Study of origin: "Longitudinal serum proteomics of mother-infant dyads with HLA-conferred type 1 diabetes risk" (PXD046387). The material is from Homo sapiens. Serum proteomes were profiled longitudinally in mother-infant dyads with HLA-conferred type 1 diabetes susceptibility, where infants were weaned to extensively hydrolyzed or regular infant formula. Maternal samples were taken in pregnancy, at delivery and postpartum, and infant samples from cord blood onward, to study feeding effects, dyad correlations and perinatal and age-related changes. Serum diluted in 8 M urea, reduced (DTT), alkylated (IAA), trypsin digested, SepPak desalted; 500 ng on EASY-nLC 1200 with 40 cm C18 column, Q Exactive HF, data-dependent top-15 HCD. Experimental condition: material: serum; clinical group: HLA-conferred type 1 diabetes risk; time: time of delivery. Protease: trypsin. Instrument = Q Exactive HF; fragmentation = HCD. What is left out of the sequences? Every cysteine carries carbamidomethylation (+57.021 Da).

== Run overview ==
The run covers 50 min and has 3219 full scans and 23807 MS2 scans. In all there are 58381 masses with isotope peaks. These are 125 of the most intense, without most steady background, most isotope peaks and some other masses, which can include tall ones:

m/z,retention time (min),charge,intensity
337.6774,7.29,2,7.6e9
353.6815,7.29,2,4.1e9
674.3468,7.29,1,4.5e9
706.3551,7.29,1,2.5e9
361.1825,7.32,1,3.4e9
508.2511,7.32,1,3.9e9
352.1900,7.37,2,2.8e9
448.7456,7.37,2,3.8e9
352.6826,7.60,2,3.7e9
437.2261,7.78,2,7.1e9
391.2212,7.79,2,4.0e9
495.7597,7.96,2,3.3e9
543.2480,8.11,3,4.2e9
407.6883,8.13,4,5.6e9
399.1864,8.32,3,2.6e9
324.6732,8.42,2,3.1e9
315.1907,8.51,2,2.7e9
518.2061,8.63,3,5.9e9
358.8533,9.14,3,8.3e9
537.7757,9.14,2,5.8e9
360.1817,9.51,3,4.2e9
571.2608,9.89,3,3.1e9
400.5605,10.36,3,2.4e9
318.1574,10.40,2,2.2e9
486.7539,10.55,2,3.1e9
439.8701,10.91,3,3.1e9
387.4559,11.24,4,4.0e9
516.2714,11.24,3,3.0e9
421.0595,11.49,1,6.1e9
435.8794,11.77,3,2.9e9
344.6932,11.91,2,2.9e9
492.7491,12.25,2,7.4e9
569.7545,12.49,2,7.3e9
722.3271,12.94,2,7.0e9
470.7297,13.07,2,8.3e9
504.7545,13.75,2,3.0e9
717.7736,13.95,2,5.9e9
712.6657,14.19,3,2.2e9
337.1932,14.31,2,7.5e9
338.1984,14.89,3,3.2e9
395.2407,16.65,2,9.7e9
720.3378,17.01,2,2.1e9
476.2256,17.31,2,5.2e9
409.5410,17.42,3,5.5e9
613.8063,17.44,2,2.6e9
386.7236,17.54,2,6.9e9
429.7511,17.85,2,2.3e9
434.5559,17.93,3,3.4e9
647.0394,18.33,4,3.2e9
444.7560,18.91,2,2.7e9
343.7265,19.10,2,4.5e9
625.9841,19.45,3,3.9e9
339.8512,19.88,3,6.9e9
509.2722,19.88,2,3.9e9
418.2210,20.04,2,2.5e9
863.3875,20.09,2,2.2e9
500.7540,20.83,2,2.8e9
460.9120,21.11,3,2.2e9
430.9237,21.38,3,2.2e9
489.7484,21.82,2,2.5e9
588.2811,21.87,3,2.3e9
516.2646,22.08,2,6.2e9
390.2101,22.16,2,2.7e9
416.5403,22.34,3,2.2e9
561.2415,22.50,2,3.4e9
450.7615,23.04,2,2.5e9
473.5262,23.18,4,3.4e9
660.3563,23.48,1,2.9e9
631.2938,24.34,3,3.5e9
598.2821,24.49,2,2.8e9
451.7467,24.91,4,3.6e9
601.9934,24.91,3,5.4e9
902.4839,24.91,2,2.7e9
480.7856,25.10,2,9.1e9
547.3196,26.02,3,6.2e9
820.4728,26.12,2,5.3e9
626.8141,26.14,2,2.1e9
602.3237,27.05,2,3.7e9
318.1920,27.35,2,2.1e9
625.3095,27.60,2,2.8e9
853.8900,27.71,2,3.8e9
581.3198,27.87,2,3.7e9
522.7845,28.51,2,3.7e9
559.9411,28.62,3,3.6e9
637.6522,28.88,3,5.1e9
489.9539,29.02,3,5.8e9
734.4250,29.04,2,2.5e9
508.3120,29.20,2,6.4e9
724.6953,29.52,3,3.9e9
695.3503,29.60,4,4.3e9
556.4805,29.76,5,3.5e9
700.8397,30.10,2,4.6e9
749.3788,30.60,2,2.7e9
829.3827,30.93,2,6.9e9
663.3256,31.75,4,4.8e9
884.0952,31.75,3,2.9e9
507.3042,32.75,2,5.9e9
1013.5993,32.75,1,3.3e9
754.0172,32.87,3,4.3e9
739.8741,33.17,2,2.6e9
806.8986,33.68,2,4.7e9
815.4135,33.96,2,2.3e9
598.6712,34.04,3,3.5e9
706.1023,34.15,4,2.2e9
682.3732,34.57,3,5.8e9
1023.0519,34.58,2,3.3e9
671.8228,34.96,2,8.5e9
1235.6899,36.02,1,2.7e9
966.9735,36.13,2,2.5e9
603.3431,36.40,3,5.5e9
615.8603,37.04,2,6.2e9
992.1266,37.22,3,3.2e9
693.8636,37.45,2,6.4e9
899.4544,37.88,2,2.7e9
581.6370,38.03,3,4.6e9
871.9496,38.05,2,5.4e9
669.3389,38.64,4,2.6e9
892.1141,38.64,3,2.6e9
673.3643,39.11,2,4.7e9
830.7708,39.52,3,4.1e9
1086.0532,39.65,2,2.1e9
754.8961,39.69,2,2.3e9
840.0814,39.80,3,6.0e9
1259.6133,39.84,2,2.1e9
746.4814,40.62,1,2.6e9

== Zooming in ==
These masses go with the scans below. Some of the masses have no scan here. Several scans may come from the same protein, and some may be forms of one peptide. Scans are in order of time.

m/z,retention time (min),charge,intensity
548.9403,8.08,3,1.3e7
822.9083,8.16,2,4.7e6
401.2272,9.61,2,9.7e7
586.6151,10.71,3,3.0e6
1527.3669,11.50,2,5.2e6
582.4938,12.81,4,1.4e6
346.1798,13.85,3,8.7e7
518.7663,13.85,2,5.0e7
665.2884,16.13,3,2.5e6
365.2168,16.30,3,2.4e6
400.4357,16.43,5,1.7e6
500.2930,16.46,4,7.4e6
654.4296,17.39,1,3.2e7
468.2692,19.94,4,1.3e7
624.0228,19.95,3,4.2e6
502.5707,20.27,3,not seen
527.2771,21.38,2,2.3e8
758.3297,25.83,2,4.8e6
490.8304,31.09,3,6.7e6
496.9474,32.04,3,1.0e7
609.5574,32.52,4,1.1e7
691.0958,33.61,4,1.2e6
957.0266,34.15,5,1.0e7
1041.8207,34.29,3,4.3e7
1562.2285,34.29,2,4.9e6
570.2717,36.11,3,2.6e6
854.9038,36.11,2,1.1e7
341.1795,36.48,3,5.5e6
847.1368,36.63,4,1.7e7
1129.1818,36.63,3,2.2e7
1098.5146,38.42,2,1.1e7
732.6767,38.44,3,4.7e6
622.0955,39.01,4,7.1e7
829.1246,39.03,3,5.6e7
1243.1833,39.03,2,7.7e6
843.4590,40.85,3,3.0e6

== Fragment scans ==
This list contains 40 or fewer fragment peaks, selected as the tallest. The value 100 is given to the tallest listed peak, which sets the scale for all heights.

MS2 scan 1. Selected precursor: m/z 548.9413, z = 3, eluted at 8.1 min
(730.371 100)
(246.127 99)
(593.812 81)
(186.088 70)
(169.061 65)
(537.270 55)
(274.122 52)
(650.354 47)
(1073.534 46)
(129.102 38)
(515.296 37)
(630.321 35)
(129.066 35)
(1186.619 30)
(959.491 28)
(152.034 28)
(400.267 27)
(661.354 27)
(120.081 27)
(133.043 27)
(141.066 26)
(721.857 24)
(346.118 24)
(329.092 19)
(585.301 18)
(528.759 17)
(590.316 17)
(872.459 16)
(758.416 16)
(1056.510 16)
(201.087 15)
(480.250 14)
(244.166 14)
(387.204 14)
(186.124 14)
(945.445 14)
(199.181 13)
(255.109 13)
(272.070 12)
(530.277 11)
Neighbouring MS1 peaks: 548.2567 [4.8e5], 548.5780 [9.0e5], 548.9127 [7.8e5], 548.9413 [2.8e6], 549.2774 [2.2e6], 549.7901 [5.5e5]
Possible peptides: {"GQCIINSNKDDRPK": "99%"}
Peaks accounted for: 244.166 y2, 400.267 y3, 515.296 y4, 630.321 y5, 758.416 y6, 872.459 y7, 959.491 y8, 480.250 y8²⁺, 1073.534 y9, 537.270 y9²⁺, 1186.619 y10, 593.812 y10²⁺, 650.354 y11²⁺, 730.371 y12²⁺, 186.088 b2, 346.118 b3, 129.102 y1-H2O, 1056.510 y9-NH3, 528.759 y9-NH3²⁺, 585.301 y10-NH3²⁺, 721.857 y12-NH3²⁺, 169.061 b2-NH3, 329.092 b3-NH3, 246.127 int. CI-CO, 274.122 int. CI, 387.204 int. CII, 133.043 C(cam) immonium

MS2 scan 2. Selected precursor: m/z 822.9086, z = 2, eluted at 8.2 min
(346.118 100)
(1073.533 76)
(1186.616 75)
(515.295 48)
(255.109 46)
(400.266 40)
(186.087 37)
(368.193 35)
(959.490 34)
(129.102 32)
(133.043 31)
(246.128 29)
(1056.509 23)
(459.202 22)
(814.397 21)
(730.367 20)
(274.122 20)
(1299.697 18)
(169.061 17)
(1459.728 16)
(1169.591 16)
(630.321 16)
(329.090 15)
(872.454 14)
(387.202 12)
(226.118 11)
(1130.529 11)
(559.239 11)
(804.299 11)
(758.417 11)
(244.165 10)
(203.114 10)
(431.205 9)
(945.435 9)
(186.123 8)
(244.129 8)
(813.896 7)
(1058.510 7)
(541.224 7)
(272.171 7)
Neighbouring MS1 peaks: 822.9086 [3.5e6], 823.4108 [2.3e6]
Same neutral mass as scan 1, at another charge and at about the same time. Shared peaks include that scan's y4, y5, y6, y7, y8, y9, y10 and y12²⁺.
Possible peptides: {"GQCIINSNKDDRPK": "99%"}
Peaks accounted for: 244.165 y2, 400.266 y3, 515.295 y4, 630.321 y5, 758.417 y6, 872.454 y7, 959.490 y8, 1073.533 y9, 1186.616 y10, 1299.697 y11, 1459.728 y12, 730.367 y12²⁺, 186.087 b2, 346.118 b3, 459.202 b4, 1130.529 b10, 129.102 y1-H2O, 1056.509 y9-NH3, 1169.591 y10-NH3, 169.061 b2-NH3, 329.090 b3-NH3, 431.205 a4, 813.896 precursor-H2O²⁺, 814.397 precursor-NH3²⁺, 244.129 int. KD, 246.128 int. CI-CO, 274.122 int. CI, 133.043 C(cam) immonium

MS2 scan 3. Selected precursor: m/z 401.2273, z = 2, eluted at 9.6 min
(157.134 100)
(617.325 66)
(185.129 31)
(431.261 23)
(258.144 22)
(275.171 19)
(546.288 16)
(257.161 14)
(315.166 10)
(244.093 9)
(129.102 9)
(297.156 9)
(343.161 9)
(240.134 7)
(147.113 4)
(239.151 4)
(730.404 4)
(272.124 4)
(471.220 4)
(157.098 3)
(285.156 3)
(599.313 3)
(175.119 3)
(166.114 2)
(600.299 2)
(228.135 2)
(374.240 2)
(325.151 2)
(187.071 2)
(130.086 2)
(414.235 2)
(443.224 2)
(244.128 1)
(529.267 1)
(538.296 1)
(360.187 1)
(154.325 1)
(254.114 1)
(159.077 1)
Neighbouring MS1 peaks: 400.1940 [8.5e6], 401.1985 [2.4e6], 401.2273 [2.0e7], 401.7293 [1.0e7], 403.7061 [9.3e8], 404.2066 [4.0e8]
Possible peptides: {"ALADGVQK": "99%"}
Peaks accounted for: 147.113 y1, 275.171 y2, 374.240 y3, 431.261 y4, 546.288 y5, 617.325 y6, 730.404 y7, 185.129 b2, 129.102 y1-H2O, 130.086 y1-NH3, 257.161 y2-H2O, 258.144 y2-NH3, 414.235 y4-NH3, 529.267 y5-NH3, 599.313 y6-H2O, 600.299 y6-NH3, 157.134 a2, 157.098 int. GV, 159.077 int. AD-CO, 187.071 int. AD, 228.135 int. VQ, 244.093 int. ADG, 272.124 int. DGV, 285.156 int. GVQ, 343.161 int. ADGV

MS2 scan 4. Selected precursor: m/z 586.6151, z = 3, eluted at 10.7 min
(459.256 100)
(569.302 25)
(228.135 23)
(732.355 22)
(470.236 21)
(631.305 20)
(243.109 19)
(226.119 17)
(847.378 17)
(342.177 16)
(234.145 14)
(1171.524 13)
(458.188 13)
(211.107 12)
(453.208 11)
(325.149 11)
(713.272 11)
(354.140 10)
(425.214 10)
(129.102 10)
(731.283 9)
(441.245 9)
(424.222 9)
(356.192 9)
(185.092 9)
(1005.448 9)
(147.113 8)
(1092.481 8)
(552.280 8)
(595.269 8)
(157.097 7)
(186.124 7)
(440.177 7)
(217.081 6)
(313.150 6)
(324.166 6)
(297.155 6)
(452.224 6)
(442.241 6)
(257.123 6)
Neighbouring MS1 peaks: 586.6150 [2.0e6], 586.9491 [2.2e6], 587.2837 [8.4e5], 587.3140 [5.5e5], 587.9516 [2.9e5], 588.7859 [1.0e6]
Possible peptides: {"VQQNVPSGTDTGDPQSK": "99%"}
Peaks accounted for: 147.113 y1, 234.145 y2, 459.256 y4, 631.305 y6, 732.355 y7, 847.378 y8, 1005.448 y10, 1092.481 y11, 595.269 y12²⁺, 228.135 b2, 356.192 b3, 470.236 b4, 569.302 b5, 129.102 y1-H2O, 441.245 y4-H2O, 1171.524 y12-H2O, 211.107 b2-NH3, 452.224 b4-H2O, 453.208 b4-NH3, 552.280 b5-NH3, 442.241 a4, 157.097 int. PS-CO, 185.092 int. PS, 217.081 int. TD, 226.119 int. PQ, 243.109 int. QN, 257.123 int. QQ, 313.150 int. PQS, 342.177 int. QNV, 458.188 int. PSGTD

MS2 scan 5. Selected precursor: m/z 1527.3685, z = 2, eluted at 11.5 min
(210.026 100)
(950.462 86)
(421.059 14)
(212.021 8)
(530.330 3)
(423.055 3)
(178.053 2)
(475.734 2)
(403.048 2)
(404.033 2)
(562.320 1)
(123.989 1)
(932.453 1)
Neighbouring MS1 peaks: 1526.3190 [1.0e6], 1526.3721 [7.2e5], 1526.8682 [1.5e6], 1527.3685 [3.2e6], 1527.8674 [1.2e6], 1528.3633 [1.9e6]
Possible peptides: no confident match

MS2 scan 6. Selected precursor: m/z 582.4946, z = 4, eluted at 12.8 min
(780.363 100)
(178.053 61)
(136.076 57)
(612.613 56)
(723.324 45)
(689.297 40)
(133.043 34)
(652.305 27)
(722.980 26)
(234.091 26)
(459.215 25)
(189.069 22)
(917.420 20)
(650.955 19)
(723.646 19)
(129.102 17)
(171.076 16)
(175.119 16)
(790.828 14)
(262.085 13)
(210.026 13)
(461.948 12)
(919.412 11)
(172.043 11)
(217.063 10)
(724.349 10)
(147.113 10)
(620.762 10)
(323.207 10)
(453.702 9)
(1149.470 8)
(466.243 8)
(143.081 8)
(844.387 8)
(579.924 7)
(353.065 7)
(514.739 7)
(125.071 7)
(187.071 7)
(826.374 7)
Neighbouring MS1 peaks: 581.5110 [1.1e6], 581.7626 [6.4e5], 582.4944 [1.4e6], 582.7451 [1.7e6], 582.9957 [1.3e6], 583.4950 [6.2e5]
Possible peptides: {"CTDDVRPQDCYHGAGEQYR": "99%"}
Peaks accounted for: 175.119 y1, 466.243 y3, 652.305 y5, 780.363 y7, 917.420 y8, 459.215 y8²⁺, 620.762 y10²⁺, 790.828 y13²⁺, 612.613 y15³⁺, 650.955 y16³⁺, 689.297 y17³⁺, 722.980 y18³⁺, 262.085 b2, 133.043 a1, 234.091 a2, 187.071 int. GE, 136.076 Y immonium

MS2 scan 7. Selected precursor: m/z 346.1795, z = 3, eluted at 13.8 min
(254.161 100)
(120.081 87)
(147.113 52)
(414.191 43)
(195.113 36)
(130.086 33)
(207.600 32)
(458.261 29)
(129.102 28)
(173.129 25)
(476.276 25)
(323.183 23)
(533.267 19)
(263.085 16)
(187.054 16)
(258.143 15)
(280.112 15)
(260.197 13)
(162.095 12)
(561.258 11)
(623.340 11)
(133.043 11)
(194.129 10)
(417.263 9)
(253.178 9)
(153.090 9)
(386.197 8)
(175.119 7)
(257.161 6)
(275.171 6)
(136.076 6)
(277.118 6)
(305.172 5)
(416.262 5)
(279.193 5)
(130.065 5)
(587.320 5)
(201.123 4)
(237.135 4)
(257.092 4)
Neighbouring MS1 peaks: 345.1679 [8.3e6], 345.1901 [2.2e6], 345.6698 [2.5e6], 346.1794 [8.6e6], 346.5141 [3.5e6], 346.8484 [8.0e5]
Possible peptides: {"RPCFESLK": "99%"}
Peaks accounted for: 147.113 y1, 260.197 y2, 476.276 y4, 623.340 y5, 254.161 b2, 414.191 b3, 207.600 b3²⁺, 561.258 b4, 129.102 y1-H2O, 130.086 y1-NH3, 458.261 y4-H2O, 237.135 b2-NH3, 386.197 a3, 533.267 a4, 173.129 int. SL-CO, 201.123 int. SL, 277.118 int. FE, 120.081 F immonium, 133.043 C(cam) immonium

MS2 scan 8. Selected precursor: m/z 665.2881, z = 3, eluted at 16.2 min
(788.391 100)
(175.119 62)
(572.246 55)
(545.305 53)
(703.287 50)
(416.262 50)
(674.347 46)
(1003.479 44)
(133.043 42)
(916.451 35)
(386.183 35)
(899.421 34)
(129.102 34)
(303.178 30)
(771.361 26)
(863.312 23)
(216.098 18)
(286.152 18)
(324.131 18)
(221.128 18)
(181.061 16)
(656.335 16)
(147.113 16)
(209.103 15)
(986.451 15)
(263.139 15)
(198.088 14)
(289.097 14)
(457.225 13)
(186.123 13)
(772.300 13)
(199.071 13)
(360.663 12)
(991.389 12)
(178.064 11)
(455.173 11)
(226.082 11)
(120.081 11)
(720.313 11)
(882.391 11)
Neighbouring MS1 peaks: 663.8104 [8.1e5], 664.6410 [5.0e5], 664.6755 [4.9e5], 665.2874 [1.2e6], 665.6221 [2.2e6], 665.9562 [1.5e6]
Possible peptides: {"TFHADMCQSQNEELQR": "99%"}
Peaks accounted for: 175.119 y1, 303.178 y2, 416.262 y3, 545.305 y4, 674.347 y5, 788.391 y6, 916.451 y7, 1003.479 y8, 386.183 b3, 572.246 b5, 703.287 b6, 863.312 b7, 286.152 y2-NH3, 656.335 y5-H2O, 771.361 y6-NH3, 899.421 y7-NH3, 986.451 y8-NH3, 221.128 a2, 198.088 int. QS-H2O, 209.103 int. HA, 216.098 int. QS, 289.097 int. CQ, 324.131 int. HAD, 455.173 int. HADM, 120.081 F immonium, 133.043 C(cam) immonium

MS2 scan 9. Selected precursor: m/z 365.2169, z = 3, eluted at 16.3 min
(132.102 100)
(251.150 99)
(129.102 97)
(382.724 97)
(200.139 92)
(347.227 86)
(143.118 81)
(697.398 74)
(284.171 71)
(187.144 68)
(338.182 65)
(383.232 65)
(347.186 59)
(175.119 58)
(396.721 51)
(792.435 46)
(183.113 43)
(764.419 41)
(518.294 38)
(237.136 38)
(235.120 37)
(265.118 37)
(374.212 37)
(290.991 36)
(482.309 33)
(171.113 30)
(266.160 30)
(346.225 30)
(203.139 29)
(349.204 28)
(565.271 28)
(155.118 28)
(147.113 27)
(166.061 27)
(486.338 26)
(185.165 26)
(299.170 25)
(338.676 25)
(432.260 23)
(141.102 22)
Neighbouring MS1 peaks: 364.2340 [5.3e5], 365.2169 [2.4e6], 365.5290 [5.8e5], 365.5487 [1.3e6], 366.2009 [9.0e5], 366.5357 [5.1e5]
Possible peptides: {"KVSPHSGVVAL": "85%"}
Peaks accounted for: 132.102 y1, 203.139 y2, 347.186 b7²⁺, 792.435 b8, 396.721 b8²⁺, 338.182 b7-H2O²⁺, 338.676 b7-NH3²⁺

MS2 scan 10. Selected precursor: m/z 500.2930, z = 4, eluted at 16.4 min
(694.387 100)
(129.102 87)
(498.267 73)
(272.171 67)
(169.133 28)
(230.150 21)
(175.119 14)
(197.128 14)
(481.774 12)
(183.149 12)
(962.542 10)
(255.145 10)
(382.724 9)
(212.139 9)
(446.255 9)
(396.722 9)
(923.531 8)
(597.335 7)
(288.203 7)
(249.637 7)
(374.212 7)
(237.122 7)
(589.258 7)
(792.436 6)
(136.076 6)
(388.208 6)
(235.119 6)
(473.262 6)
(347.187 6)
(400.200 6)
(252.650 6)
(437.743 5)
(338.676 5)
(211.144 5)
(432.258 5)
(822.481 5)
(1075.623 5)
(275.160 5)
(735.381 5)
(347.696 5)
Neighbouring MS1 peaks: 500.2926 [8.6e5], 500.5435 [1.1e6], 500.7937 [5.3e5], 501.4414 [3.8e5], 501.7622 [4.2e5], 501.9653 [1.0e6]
Against scan 9, this peptide measures about 904.51 Da heavier. Shared peaks include that scan's b7²⁺, b8 and b8²⁺.
Possible peptides: {"KVSPHSGVVALTKPVPEPR": "99%"}
Peaks accounted for: 175.119 y1, 272.171 y2, 498.267 y4, 249.637 y4²⁺, 597.335 y5, 694.387 y6, 347.696 y6²⁺, 822.481 y7, 923.531 y8, 275.160 b5²⁺, 347.187 b7²⁺, 792.436 b8, 396.722 b8²⁺, 446.255 b9²⁺, 962.542 b10, 481.774 b10²⁺, 1075.623 b11, 255.145 y2-NH3, 211.144 b2-NH3, 338.676 b7-NH3²⁺, 388.208 b8-NH3²⁺, 437.743 b9-NH3²⁺, 473.262 b10-NH3²⁺, 169.133 int. PV-CO, 197.128 int. PV, 212.139 int. TK-H2O, 230.150 int. TK, 235.119 int. PH

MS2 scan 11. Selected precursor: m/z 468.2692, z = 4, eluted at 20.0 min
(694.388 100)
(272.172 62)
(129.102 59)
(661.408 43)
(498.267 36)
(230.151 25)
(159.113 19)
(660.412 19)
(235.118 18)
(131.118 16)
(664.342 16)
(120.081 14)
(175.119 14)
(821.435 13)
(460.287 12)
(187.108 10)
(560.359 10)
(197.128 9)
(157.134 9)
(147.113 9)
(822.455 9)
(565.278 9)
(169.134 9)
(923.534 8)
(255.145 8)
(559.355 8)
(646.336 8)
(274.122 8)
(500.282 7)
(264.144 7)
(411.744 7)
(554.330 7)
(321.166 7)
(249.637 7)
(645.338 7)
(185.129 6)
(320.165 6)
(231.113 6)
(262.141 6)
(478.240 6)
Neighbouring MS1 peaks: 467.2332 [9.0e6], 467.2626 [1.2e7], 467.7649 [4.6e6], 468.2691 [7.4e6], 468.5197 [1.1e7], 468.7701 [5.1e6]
Against scan 10, the neutral mass is about 128.10 Da lighter. Recurring here: scan 10's y1, y2, y4, y4²⁺, y6 and y8. Shifted by that mass: that scan's b8 to 664.342 (b7 here).
Possible peptides: {"VSPHSGVVALTKPVPEPR": "99%"}
Peaks accounted for: 175.119 y1, 272.172 y2, 498.267 y4, 249.637 y4²⁺, 694.388 y6, 411.744 y7²⁺, 923.534 y8, 554.330 y10²⁺, 187.108 b2, 565.278 b6, 664.342 b7, 255.145 y2-NH3, 646.336 b7-H2O, 159.113 a2, 157.134 int. AL-CO, 169.134 int. PV-CO, 185.129 int. AL, 197.128 int. PV, 230.151 int. TK, 235.118 int. PH, 478.240 int. PHSGV

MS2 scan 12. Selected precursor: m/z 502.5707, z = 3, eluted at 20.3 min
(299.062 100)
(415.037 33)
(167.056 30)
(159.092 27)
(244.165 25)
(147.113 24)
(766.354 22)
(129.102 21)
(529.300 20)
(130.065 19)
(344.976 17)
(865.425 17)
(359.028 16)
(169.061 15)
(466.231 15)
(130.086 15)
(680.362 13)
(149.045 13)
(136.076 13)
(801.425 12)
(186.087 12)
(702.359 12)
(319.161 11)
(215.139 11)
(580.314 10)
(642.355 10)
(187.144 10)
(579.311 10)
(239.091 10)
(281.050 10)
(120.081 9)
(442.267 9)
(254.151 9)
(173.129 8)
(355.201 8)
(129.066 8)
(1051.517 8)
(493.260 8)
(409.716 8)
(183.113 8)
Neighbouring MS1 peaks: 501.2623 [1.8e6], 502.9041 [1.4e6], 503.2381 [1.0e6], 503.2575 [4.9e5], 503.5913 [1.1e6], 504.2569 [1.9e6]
Possible peptides: {"ITCTEEGWSPTPK": "90%"}
Peaks accounted for: 147.113 y1, 244.165 y2, 442.267 y4, 529.300 y5, 215.139 b2, 129.102 y1-H2O, 130.086 y1-NH3, 187.144 a2, 159.092 W immonium

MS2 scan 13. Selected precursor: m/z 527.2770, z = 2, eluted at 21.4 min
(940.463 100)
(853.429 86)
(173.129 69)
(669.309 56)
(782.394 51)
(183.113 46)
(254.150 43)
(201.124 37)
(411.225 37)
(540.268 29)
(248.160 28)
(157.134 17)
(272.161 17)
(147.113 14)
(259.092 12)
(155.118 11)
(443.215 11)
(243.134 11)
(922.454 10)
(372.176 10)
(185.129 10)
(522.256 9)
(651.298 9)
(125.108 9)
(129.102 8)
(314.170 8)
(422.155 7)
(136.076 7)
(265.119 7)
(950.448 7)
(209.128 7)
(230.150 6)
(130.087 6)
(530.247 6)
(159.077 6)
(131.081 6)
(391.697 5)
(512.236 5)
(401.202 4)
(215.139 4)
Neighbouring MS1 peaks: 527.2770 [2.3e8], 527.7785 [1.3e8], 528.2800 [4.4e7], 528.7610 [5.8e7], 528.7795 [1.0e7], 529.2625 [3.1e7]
Possible peptides: no reliable match

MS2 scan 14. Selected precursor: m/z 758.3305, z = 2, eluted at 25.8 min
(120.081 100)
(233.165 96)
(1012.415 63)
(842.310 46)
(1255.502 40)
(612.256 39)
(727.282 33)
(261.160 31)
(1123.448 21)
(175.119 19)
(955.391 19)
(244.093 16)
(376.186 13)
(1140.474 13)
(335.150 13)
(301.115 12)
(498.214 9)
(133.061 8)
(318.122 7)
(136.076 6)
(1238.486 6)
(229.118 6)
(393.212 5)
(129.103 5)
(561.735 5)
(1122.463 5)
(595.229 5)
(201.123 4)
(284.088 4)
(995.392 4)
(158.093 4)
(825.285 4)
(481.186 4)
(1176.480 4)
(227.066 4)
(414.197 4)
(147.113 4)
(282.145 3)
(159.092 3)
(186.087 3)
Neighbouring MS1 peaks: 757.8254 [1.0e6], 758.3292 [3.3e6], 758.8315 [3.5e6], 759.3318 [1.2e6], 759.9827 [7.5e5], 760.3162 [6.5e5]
Possible peptides: {"FLDQGLDDNYCR": "99%"}
Peaks accounted for: 175.119 y1, 335.150 y2, 498.214 y3, 612.256 y4, 727.282 y5, 842.310 y6, 955.391 y7, 1012.415 y8, 1140.474 y9, 1255.502 y10, 261.160 b2, 376.186 b3, 158.093 y1-NH3, 318.122 y2-NH3, 481.186 y3-NH3, 595.229 y4-NH3, 825.285 y6-NH3, 995.392 y8-NH3, 1122.463 y9-H2O, 1123.448 y9-NH3, 561.735 y9-H2O²⁺, 233.165 a2, 186.087 int. QG, 201.123 int. LD-CO, 229.118 int. LD, 244.093 int. DQ, 301.115 int. DQG, 414.197 int. LDQG, 120.081 F immonium, 136.076 Y immonium

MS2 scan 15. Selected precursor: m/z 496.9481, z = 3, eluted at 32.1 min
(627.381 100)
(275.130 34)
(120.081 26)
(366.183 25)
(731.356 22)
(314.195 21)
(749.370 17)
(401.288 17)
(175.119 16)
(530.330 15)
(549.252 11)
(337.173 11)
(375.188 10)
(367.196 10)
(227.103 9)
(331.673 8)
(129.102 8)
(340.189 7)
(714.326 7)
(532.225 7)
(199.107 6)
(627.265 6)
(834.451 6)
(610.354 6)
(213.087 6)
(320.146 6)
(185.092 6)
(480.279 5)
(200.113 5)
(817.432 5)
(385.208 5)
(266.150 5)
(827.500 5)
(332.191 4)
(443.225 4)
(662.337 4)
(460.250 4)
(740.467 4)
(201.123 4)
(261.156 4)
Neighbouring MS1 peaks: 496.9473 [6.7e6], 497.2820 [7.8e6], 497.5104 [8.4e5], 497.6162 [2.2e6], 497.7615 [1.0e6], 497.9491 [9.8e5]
Possible peptides: {"[Carbamyl]-RHPDLSIPELLR": "90%"}
Peaks accounted for: 175.119 y1, 401.288 y3, 530.330 y4, 627.381 y5, 314.195 y5²⁺, 740.467 y6, 827.500 y7, 200.113 b1, 337.173 b2, 549.252 b4, 275.130 b4²⁺, 662.337 b5, 331.673 b5²⁺, 749.370 b6, 375.188 b6²⁺, 610.354 y5-NH3, 320.146 b2-NH3, 532.225 b4-NH3, 731.356 b6-H2O, 366.183 b6-H2O²⁺, 185.092 int. PD-CO, 199.107 int. PE-CO, 201.123 int. LS, 213.087 int. PD, 227.103 int. PE, 340.189 int. IPE

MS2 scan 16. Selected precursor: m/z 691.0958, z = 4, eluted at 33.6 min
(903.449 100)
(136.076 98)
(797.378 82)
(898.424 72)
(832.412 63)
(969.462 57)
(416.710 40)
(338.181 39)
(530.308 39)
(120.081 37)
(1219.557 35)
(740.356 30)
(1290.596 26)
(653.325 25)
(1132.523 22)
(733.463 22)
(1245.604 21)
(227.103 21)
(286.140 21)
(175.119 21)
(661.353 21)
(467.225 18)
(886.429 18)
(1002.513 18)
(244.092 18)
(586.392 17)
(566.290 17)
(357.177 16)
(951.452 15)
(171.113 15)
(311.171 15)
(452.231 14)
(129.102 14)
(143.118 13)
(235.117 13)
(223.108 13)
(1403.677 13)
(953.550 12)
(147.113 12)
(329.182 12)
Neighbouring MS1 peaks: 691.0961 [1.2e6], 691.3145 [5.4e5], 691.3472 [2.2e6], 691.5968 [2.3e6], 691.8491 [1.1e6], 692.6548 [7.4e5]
Possible peptides: {"HPPVVMNGAVADGILASYATGSSVEYR": "99%"}
Peaks accounted for: 175.119 y1, 338.181 y2, 467.225 y3, 566.290 y4, 653.325 y5, 740.356 y6, 797.378 y7, 898.424 y8, 969.462 y9, 1132.523 y10, 1219.557 y11, 1290.596 y12, 1403.677 y13, 235.117 b2, 530.308 b5, 661.353 b6, 832.412 b8, 416.710 b8²⁺, 903.449 b9, 452.231 b9²⁺, 1002.513 b10, 1245.604 b13, 951.452 y9-H2O, 886.429 b9-NH3, 143.118 int. AV-CO, 171.113 int. AV, 244.092 int. ADG, 286.140 int. VAD, 357.177 int. AVAD, 136.076 Y immonium

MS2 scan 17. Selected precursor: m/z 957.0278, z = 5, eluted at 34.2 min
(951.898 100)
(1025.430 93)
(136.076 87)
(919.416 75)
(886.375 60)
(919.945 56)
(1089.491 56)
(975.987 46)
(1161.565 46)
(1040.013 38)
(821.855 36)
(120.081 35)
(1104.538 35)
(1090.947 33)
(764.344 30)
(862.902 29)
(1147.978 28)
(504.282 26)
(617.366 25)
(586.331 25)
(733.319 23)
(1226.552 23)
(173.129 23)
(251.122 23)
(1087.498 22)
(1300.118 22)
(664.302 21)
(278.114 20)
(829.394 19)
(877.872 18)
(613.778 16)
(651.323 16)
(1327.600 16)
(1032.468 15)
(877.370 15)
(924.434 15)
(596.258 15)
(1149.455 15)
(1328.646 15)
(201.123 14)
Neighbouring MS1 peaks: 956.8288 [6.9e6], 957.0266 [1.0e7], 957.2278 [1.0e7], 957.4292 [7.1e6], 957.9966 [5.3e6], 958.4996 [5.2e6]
Possible peptides: no peptide assigned

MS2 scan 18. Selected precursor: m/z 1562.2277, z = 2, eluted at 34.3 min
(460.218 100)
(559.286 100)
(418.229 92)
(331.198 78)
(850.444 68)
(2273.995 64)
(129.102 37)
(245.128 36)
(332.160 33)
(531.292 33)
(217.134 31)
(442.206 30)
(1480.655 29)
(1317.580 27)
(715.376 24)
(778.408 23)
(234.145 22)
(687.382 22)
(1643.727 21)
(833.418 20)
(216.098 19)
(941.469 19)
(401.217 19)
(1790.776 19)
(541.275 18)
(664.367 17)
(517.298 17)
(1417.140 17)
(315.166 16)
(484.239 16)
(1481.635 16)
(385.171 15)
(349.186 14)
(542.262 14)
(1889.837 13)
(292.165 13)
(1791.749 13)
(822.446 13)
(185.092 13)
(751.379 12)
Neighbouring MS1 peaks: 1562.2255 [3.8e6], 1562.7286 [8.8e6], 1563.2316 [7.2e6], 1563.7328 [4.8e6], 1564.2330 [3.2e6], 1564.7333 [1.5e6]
Possible peptides: {"YKPFSQVPTGEVFYYSCEYNFVSPSK": "99%"}
Peaks accounted for: 234.145 y2, 331.198 y3, 418.229 y4, 517.298 y5, 664.367 y6, 778.408 y7, 941.469 y8, 1317.580 y11, 1480.655 y12, 1790.776 y14, 1889.837 y15, 2273.995 y19, 292.165 b2, 751.379 b6, 850.444 b7, 129.102 y1-H2O, 833.418 b7-NH3, 822.446 a7, 185.092 int. SP, 216.098 int. SQ, 217.134 int. PF-CO, 245.128 int. PF, 315.166 int. SQV, 332.160 int. PFS, 385.171 int. PTGE, 460.218 int. PFSQ, 484.239 int. PTGEV, 559.286 int. PFSQV

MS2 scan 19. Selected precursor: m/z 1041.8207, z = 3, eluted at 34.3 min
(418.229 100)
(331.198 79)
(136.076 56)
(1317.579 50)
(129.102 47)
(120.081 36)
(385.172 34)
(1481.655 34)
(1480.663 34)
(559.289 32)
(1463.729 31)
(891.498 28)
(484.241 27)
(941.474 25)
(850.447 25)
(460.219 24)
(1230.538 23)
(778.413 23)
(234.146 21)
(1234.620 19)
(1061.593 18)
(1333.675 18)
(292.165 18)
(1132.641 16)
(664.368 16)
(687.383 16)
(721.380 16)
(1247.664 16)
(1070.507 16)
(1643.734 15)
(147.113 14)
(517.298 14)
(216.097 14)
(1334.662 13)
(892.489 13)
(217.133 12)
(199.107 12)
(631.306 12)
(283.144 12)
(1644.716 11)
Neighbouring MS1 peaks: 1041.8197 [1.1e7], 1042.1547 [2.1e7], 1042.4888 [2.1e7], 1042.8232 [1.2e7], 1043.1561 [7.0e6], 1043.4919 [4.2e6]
The same neutral mass as scan 18, in a different charge state and at about the same time. Shared peaks include that scan's y3, y4, y5, y6, y7, y8, y11 and y12.
Possible peptides: {"YKPFSQVPTGEVFYYSCEYNFVSPSK": "99%"}
Peaks accounted for: 147.113 y1, 234.146 y2, 331.198 y3, 418.229 y4, 517.298 y5, 664.368 y6, 778.413 y7, 941.474 y8, 1070.507 y9, 1230.538 y10, 1317.579 y11, 1480.663 y12, 292.165 b2, 850.447 b7, 1234.620 b11, 1333.675 b12, 129.102 y1-H2O, 1463.729 b13-NH3, 199.107 int. PT, 216.097 int. SQ, 385.172 int. PTGE, 460.219 int. PFSQ, 484.241 int. PTGEV, 559.289 int. PFSQV, 631.306 int. PTGEVF, 120.081 F immonium, 136.076 Y immonium, 1481.655 y12+i
Apparently also in the isolation window: AGAFCLSEDAGLGISSTASLR (2+), giving 721.380 y7, 1061.593 y11, 1132.641 y12, 1247.664 y13

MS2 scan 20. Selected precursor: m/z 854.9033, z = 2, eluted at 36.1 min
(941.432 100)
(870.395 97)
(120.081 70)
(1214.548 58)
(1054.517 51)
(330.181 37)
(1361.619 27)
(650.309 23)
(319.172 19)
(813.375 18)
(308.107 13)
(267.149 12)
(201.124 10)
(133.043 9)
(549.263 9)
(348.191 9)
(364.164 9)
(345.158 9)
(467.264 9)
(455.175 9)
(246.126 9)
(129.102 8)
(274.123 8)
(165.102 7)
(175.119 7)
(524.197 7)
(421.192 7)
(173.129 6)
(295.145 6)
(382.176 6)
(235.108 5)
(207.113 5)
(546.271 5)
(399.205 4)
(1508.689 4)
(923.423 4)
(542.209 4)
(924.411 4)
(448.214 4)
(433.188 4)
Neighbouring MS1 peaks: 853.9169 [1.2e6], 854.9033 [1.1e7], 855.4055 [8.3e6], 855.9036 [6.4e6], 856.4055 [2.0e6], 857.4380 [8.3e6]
Possible peptides: {"LSFFCLAGYTTESGR": "99%"}
Peaks accounted for: 175.119 y1, 319.172 y3, 448.214 y4, 549.263 y5, 650.309 y6, 813.375 y7, 870.395 y8, 941.432 y9, 1054.517 y10, 1214.548 y11, 1361.619 y12, 1508.689 y13, 201.124 b2, 348.191 b3, 923.423 y9-H2O, 924.411 y9-NH3, 330.181 b3-H2O, 173.129 a2, 207.113 int. SF-CO, 235.108 int. SF, 246.126 int. CL-CO, 267.149 int. FF-CO, 274.123 int. CL, 295.145 int. FF, 308.107 int. FC, 345.158 int. CLA, 364.164 int. SFF-H2O, 382.176 int. SFF, 421.192 int. FCL, 455.175 int. FFC, 542.209 int. SFFC, 120.081 F immonium, 133.043 C(cam) immonium

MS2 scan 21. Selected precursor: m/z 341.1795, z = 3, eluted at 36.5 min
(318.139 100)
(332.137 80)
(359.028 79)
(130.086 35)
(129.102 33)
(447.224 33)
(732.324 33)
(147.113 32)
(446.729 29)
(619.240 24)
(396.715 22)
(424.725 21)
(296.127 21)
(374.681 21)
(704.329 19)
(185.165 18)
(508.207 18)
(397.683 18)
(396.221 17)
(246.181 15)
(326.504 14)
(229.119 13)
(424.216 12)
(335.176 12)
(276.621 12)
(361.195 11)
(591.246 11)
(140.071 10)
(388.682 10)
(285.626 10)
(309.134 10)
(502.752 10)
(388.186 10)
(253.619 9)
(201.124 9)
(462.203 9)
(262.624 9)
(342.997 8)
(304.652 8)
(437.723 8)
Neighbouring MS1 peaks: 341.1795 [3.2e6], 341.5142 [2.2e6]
Possible peptides: no reliable match

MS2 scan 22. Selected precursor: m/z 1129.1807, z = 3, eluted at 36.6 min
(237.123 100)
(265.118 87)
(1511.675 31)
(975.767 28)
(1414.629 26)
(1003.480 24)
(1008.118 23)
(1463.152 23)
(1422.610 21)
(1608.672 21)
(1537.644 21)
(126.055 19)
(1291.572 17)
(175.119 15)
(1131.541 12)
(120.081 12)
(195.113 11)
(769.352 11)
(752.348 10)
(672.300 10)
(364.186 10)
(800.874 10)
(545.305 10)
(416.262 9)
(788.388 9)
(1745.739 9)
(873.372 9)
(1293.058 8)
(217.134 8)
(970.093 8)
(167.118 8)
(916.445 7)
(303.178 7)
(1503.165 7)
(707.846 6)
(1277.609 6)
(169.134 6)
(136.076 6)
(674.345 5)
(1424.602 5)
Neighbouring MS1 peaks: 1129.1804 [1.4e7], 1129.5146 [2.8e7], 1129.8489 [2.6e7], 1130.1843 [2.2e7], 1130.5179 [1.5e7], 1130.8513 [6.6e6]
Against scan 8, this peptide measures about 1391.68 Da heavier. Shared peaks include that scan's y1, y2, y3, y4, y5, y6, y7 and y8.
Possible peptides: {"TYVPPPFSQDLFTFHADMCQSQNEELQR": "99%"}
Peaks accounted for: 175.119 y1, 303.178 y2, 416.262 y3, 545.305 y4, 674.345 y5, 788.388 y6, 916.445 y7, 1003.480 y8, 1131.541 y9, 1291.572 y10, 1422.610 y11, 1537.644 y12, 1608.672 y13, 1745.739 y14, 873.372 y14²⁺, 1414.629 y23²⁺, 1463.152 y24²⁺, 1511.675 y25²⁺, 1008.118 y25³⁺, 265.118 b2, 364.186 b3, 1503.165 y25-NH3²⁺, 237.123 a2, 167.118 int. PP-CO, 195.113 int. PP, 672.300 int. PPFSQD, 120.081 F immonium, 136.076 Y immonium

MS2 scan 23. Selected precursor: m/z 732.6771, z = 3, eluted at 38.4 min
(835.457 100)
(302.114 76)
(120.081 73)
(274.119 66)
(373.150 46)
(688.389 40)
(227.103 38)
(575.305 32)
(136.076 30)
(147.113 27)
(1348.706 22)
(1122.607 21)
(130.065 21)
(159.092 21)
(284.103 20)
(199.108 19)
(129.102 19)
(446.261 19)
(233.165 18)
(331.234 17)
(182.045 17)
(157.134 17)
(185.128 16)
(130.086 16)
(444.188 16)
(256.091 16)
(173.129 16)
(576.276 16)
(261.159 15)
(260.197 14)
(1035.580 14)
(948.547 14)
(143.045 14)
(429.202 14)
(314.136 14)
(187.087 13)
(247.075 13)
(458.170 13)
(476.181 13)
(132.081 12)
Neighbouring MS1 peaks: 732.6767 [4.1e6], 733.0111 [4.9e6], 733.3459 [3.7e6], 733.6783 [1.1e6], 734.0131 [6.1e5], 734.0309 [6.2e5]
Possible peptides: {"DWAAGTMDPESSIFIEDAIK": "99%"}
Peaks accounted for: 147.113 y1, 260.197 y2, 331.234 y3, 446.261 y4, 575.305 y5, 688.389 y6, 835.457 y7, 948.547 y8, 1035.580 y9, 1122.607 y10, 1348.706 y12, 302.114 b2, 373.150 b3, 444.188 b4, 129.102 y1-H2O, 130.086 y1-NH3, 284.103 b2-H2O, 274.119 a2, 157.134 int. AI-CO, 185.128 int. AI, 199.108 int. PE-CO, 227.103 int. PE, 233.165 int. IF-CO, 247.075 int. MD, 261.159 int. IF, 314.136 int. PES, 429.202 int. IEDA, 120.081 F immonium, 159.092 W immonium

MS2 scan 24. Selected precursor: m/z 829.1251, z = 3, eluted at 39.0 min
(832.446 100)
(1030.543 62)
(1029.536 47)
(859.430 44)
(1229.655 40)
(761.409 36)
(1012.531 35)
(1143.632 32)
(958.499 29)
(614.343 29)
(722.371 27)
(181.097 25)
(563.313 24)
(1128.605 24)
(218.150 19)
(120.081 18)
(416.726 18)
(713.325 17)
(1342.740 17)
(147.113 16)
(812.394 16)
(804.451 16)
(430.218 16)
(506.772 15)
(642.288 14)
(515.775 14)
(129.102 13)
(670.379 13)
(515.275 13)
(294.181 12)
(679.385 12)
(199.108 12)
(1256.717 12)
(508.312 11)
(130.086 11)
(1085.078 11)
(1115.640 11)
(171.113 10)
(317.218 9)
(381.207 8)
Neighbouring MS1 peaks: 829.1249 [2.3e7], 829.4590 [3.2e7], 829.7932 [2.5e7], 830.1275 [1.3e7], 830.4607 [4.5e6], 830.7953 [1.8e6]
Possible peptides: {"RNPFVFAPTLLTVAVHFEEVAK": "99%"}
Peaks accounted for: 147.113 y1, 218.150 y2, 317.218 y3, 722.371 y6, 859.430 y7, 430.218 y7²⁺, 958.499 y8, 1029.536 y9, 1128.605 y10, 1229.655 y11, 1342.740 y12, 515.275 b4, 614.343 b5, 761.409 b6, 381.207 b6²⁺, 832.446 b7, 416.726 b7²⁺, 1030.543 b9, 515.775 b9²⁺, 1143.632 b10, 1256.717 b11, 679.385 b12²⁺, 1085.078 b19²⁺, 129.102 y1-H2O, 130.086 y1-NH3, 1012.531 b9-H2O, 506.772 b9-H2O²⁺, 563.313 b10-H2O²⁺, 670.379 b12-H2O²⁺, 804.451 a7, 1115.640 a10, 171.113 int. VA, 181.097 int. PT-H2O, 199.108 int. PT, 120.081 F immonium

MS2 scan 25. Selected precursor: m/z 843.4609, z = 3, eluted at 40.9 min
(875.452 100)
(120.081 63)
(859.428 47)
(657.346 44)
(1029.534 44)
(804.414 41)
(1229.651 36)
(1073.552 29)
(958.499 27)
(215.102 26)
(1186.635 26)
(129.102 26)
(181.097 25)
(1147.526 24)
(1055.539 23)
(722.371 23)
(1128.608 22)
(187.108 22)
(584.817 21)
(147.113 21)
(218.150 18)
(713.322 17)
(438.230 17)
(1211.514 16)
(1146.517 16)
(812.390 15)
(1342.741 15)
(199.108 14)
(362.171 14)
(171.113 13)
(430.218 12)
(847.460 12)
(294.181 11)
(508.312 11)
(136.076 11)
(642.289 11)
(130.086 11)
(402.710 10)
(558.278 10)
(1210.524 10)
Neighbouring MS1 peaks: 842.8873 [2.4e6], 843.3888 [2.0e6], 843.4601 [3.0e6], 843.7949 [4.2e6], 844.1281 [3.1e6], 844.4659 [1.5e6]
Against scan 24, this peptide measures about 43.01 Da heavier. Recurring here: that scan's y6, y7, y7²⁺, y8, y9, y10, y11 and y12. Shifted by that mass, divided by the ion's charge: scan 24's b4 to 558.278, b5 to 657.346, b6 to 804.414, b6²⁺ to 402.710, b7 to 875.452.
Possible peptides: {"[Carbamyl]-RNPFVFAPTLLTVAVHFEEVAK": "75%"}
Peaks accounted for: 147.113 y1, 218.150 y2, 722.371 y6, 859.428 y7, 430.218 y7²⁺, 958.499 y8, 1029.534 y9, 1128.608 y10, 1229.651 y11, 1342.741 y12, 558.278 b4, 657.346 b5, 804.414 b6, 402.710 b6²⁺, 875.452 b7, 438.230 b7²⁺, 1073.552 b9, 1186.635 b10, 129.102 y1-H2O, 130.086 y1-NH3, 1055.539 b9-H2O, 584.817 b10-H2O²⁺, 847.460 a7, 171.113 int. VA, 181.097 int. PT-H2O, 199.108 int. PT, 120.081 F immonium

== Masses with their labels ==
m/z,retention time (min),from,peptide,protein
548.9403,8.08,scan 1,GQCIINSNKDDRPK,AFM
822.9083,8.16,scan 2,GQCIINSNKDDRPK,AFM
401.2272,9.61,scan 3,ALADGVQK,APOL1
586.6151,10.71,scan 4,VQQNVPSGTDTGDPQSK,APOL1
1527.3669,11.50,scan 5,unknown,-
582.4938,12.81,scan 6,CTDDVRPQDCYHGAGEQYR,MST1 (or a close relative)
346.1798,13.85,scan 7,RPCFESLK,AFM
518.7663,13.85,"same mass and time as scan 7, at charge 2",RPCFESLK,AFM
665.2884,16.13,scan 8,TFHADMCQSQNEELQR,AFM
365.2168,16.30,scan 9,KVSPHSGVVAL,FBLN1
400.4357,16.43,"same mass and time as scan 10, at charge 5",KVSPHSGVVALTKPVPEPR,FBLN1
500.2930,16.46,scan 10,KVSPHSGVVALTKPVPEPR,FBLN1
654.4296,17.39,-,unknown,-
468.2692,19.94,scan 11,VSPHSGVVALTKPVPEPR,FBLN1
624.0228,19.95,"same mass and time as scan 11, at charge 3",VSPHSGVVALTKPVPEPR,FBLN1
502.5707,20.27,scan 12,ITCTEEGWSPTPK,CFHR1 (or a close relative)
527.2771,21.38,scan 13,unknown,-
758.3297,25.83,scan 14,FLDQGLDDNYCR,MST1 (or a close relative)
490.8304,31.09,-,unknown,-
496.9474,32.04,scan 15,[Carbamyl]-RHPDLSIPELLR,AFM
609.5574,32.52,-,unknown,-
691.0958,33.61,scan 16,HPPVVMNGAVADGILASYATGSSVEYR,F13B
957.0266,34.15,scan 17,unknown,-
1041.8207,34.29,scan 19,YKPFSQVPTGEVFYYSCEYNFVSPSK,CFHR1 (or a close relative)
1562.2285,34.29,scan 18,YKPFSQVPTGEVFYYSCEYNFVSPSK,CFHR1 (or a close relative)
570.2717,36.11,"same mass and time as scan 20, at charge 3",LSFFCLAGYTTESGR,F13B
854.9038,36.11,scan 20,LSFFCLAGYTTESGR,F13B
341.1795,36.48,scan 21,unknown,-
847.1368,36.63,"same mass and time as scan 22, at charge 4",TYVPPPFSQDLFTFHADMCQSQNEELQR,AFM
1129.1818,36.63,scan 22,TYVPPPFSQDLFTFHADMCQSQNEELQR,AFM
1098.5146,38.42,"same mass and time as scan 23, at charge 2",DWAAGTMDPESSIFIEDAIK,APOL1
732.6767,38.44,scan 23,DWAAGTMDPESSIFIEDAIK,APOL1
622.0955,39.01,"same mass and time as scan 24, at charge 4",RNPFVFAPTLLTVAVHFEEVAK,AFM
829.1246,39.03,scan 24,RNPFVFAPTLLTVAVHFEEVAK,AFM
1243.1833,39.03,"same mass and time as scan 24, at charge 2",RNPFVFAPTLLTVAVHFEEVAK,AFM
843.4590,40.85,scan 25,[Carbamyl]-RNPFVFAPTLLTVAVHFEEVAK (uncertain),"AFM, if the peptide is right"

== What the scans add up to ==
- Scans 1, 2, 7, 8, 15, 22 and 24: 6 peptides of Afamin (AFM, P43652). These scans cover residues 169-190, 311-324, 361-372, 507-514 and 518-545 of its 599 residues. Scan 25 may belong here too.
- Scans 3, 4 and 23: 3 peptides of Apolipoprotein L1 (APOL1, O14791). These scans cover residues 34-50, 54-73 and 160-167 of its 398 residues.
- Scans 6 and 14: 2 peptides of Hepatocyte growth factor-like protein (MST1, P26927). These scans cover residues 230-241 and 361-379 of its 711 residues. Each could also come from a close relative.
- Scans 9, 10 and 11: 3 peptides of Isoform C of Fibulin-1 (FBLN1, P23142-4). These scans cover residues 634-652 of its 683 residues.
- Scans 12, 18 and 19: 2 peptides of Complement factor H-related protein 1 (CFHR1, Q03591). These scans cover residues 39-64 and 70-82 of its 330 residues. Each could also come from a close relative.
- Scans 16 and 20: 2 peptides of Coagulation factor XIII B chain (F13B, P05160). These scans cover residues 55-69 and 398-424 of its 661 residues.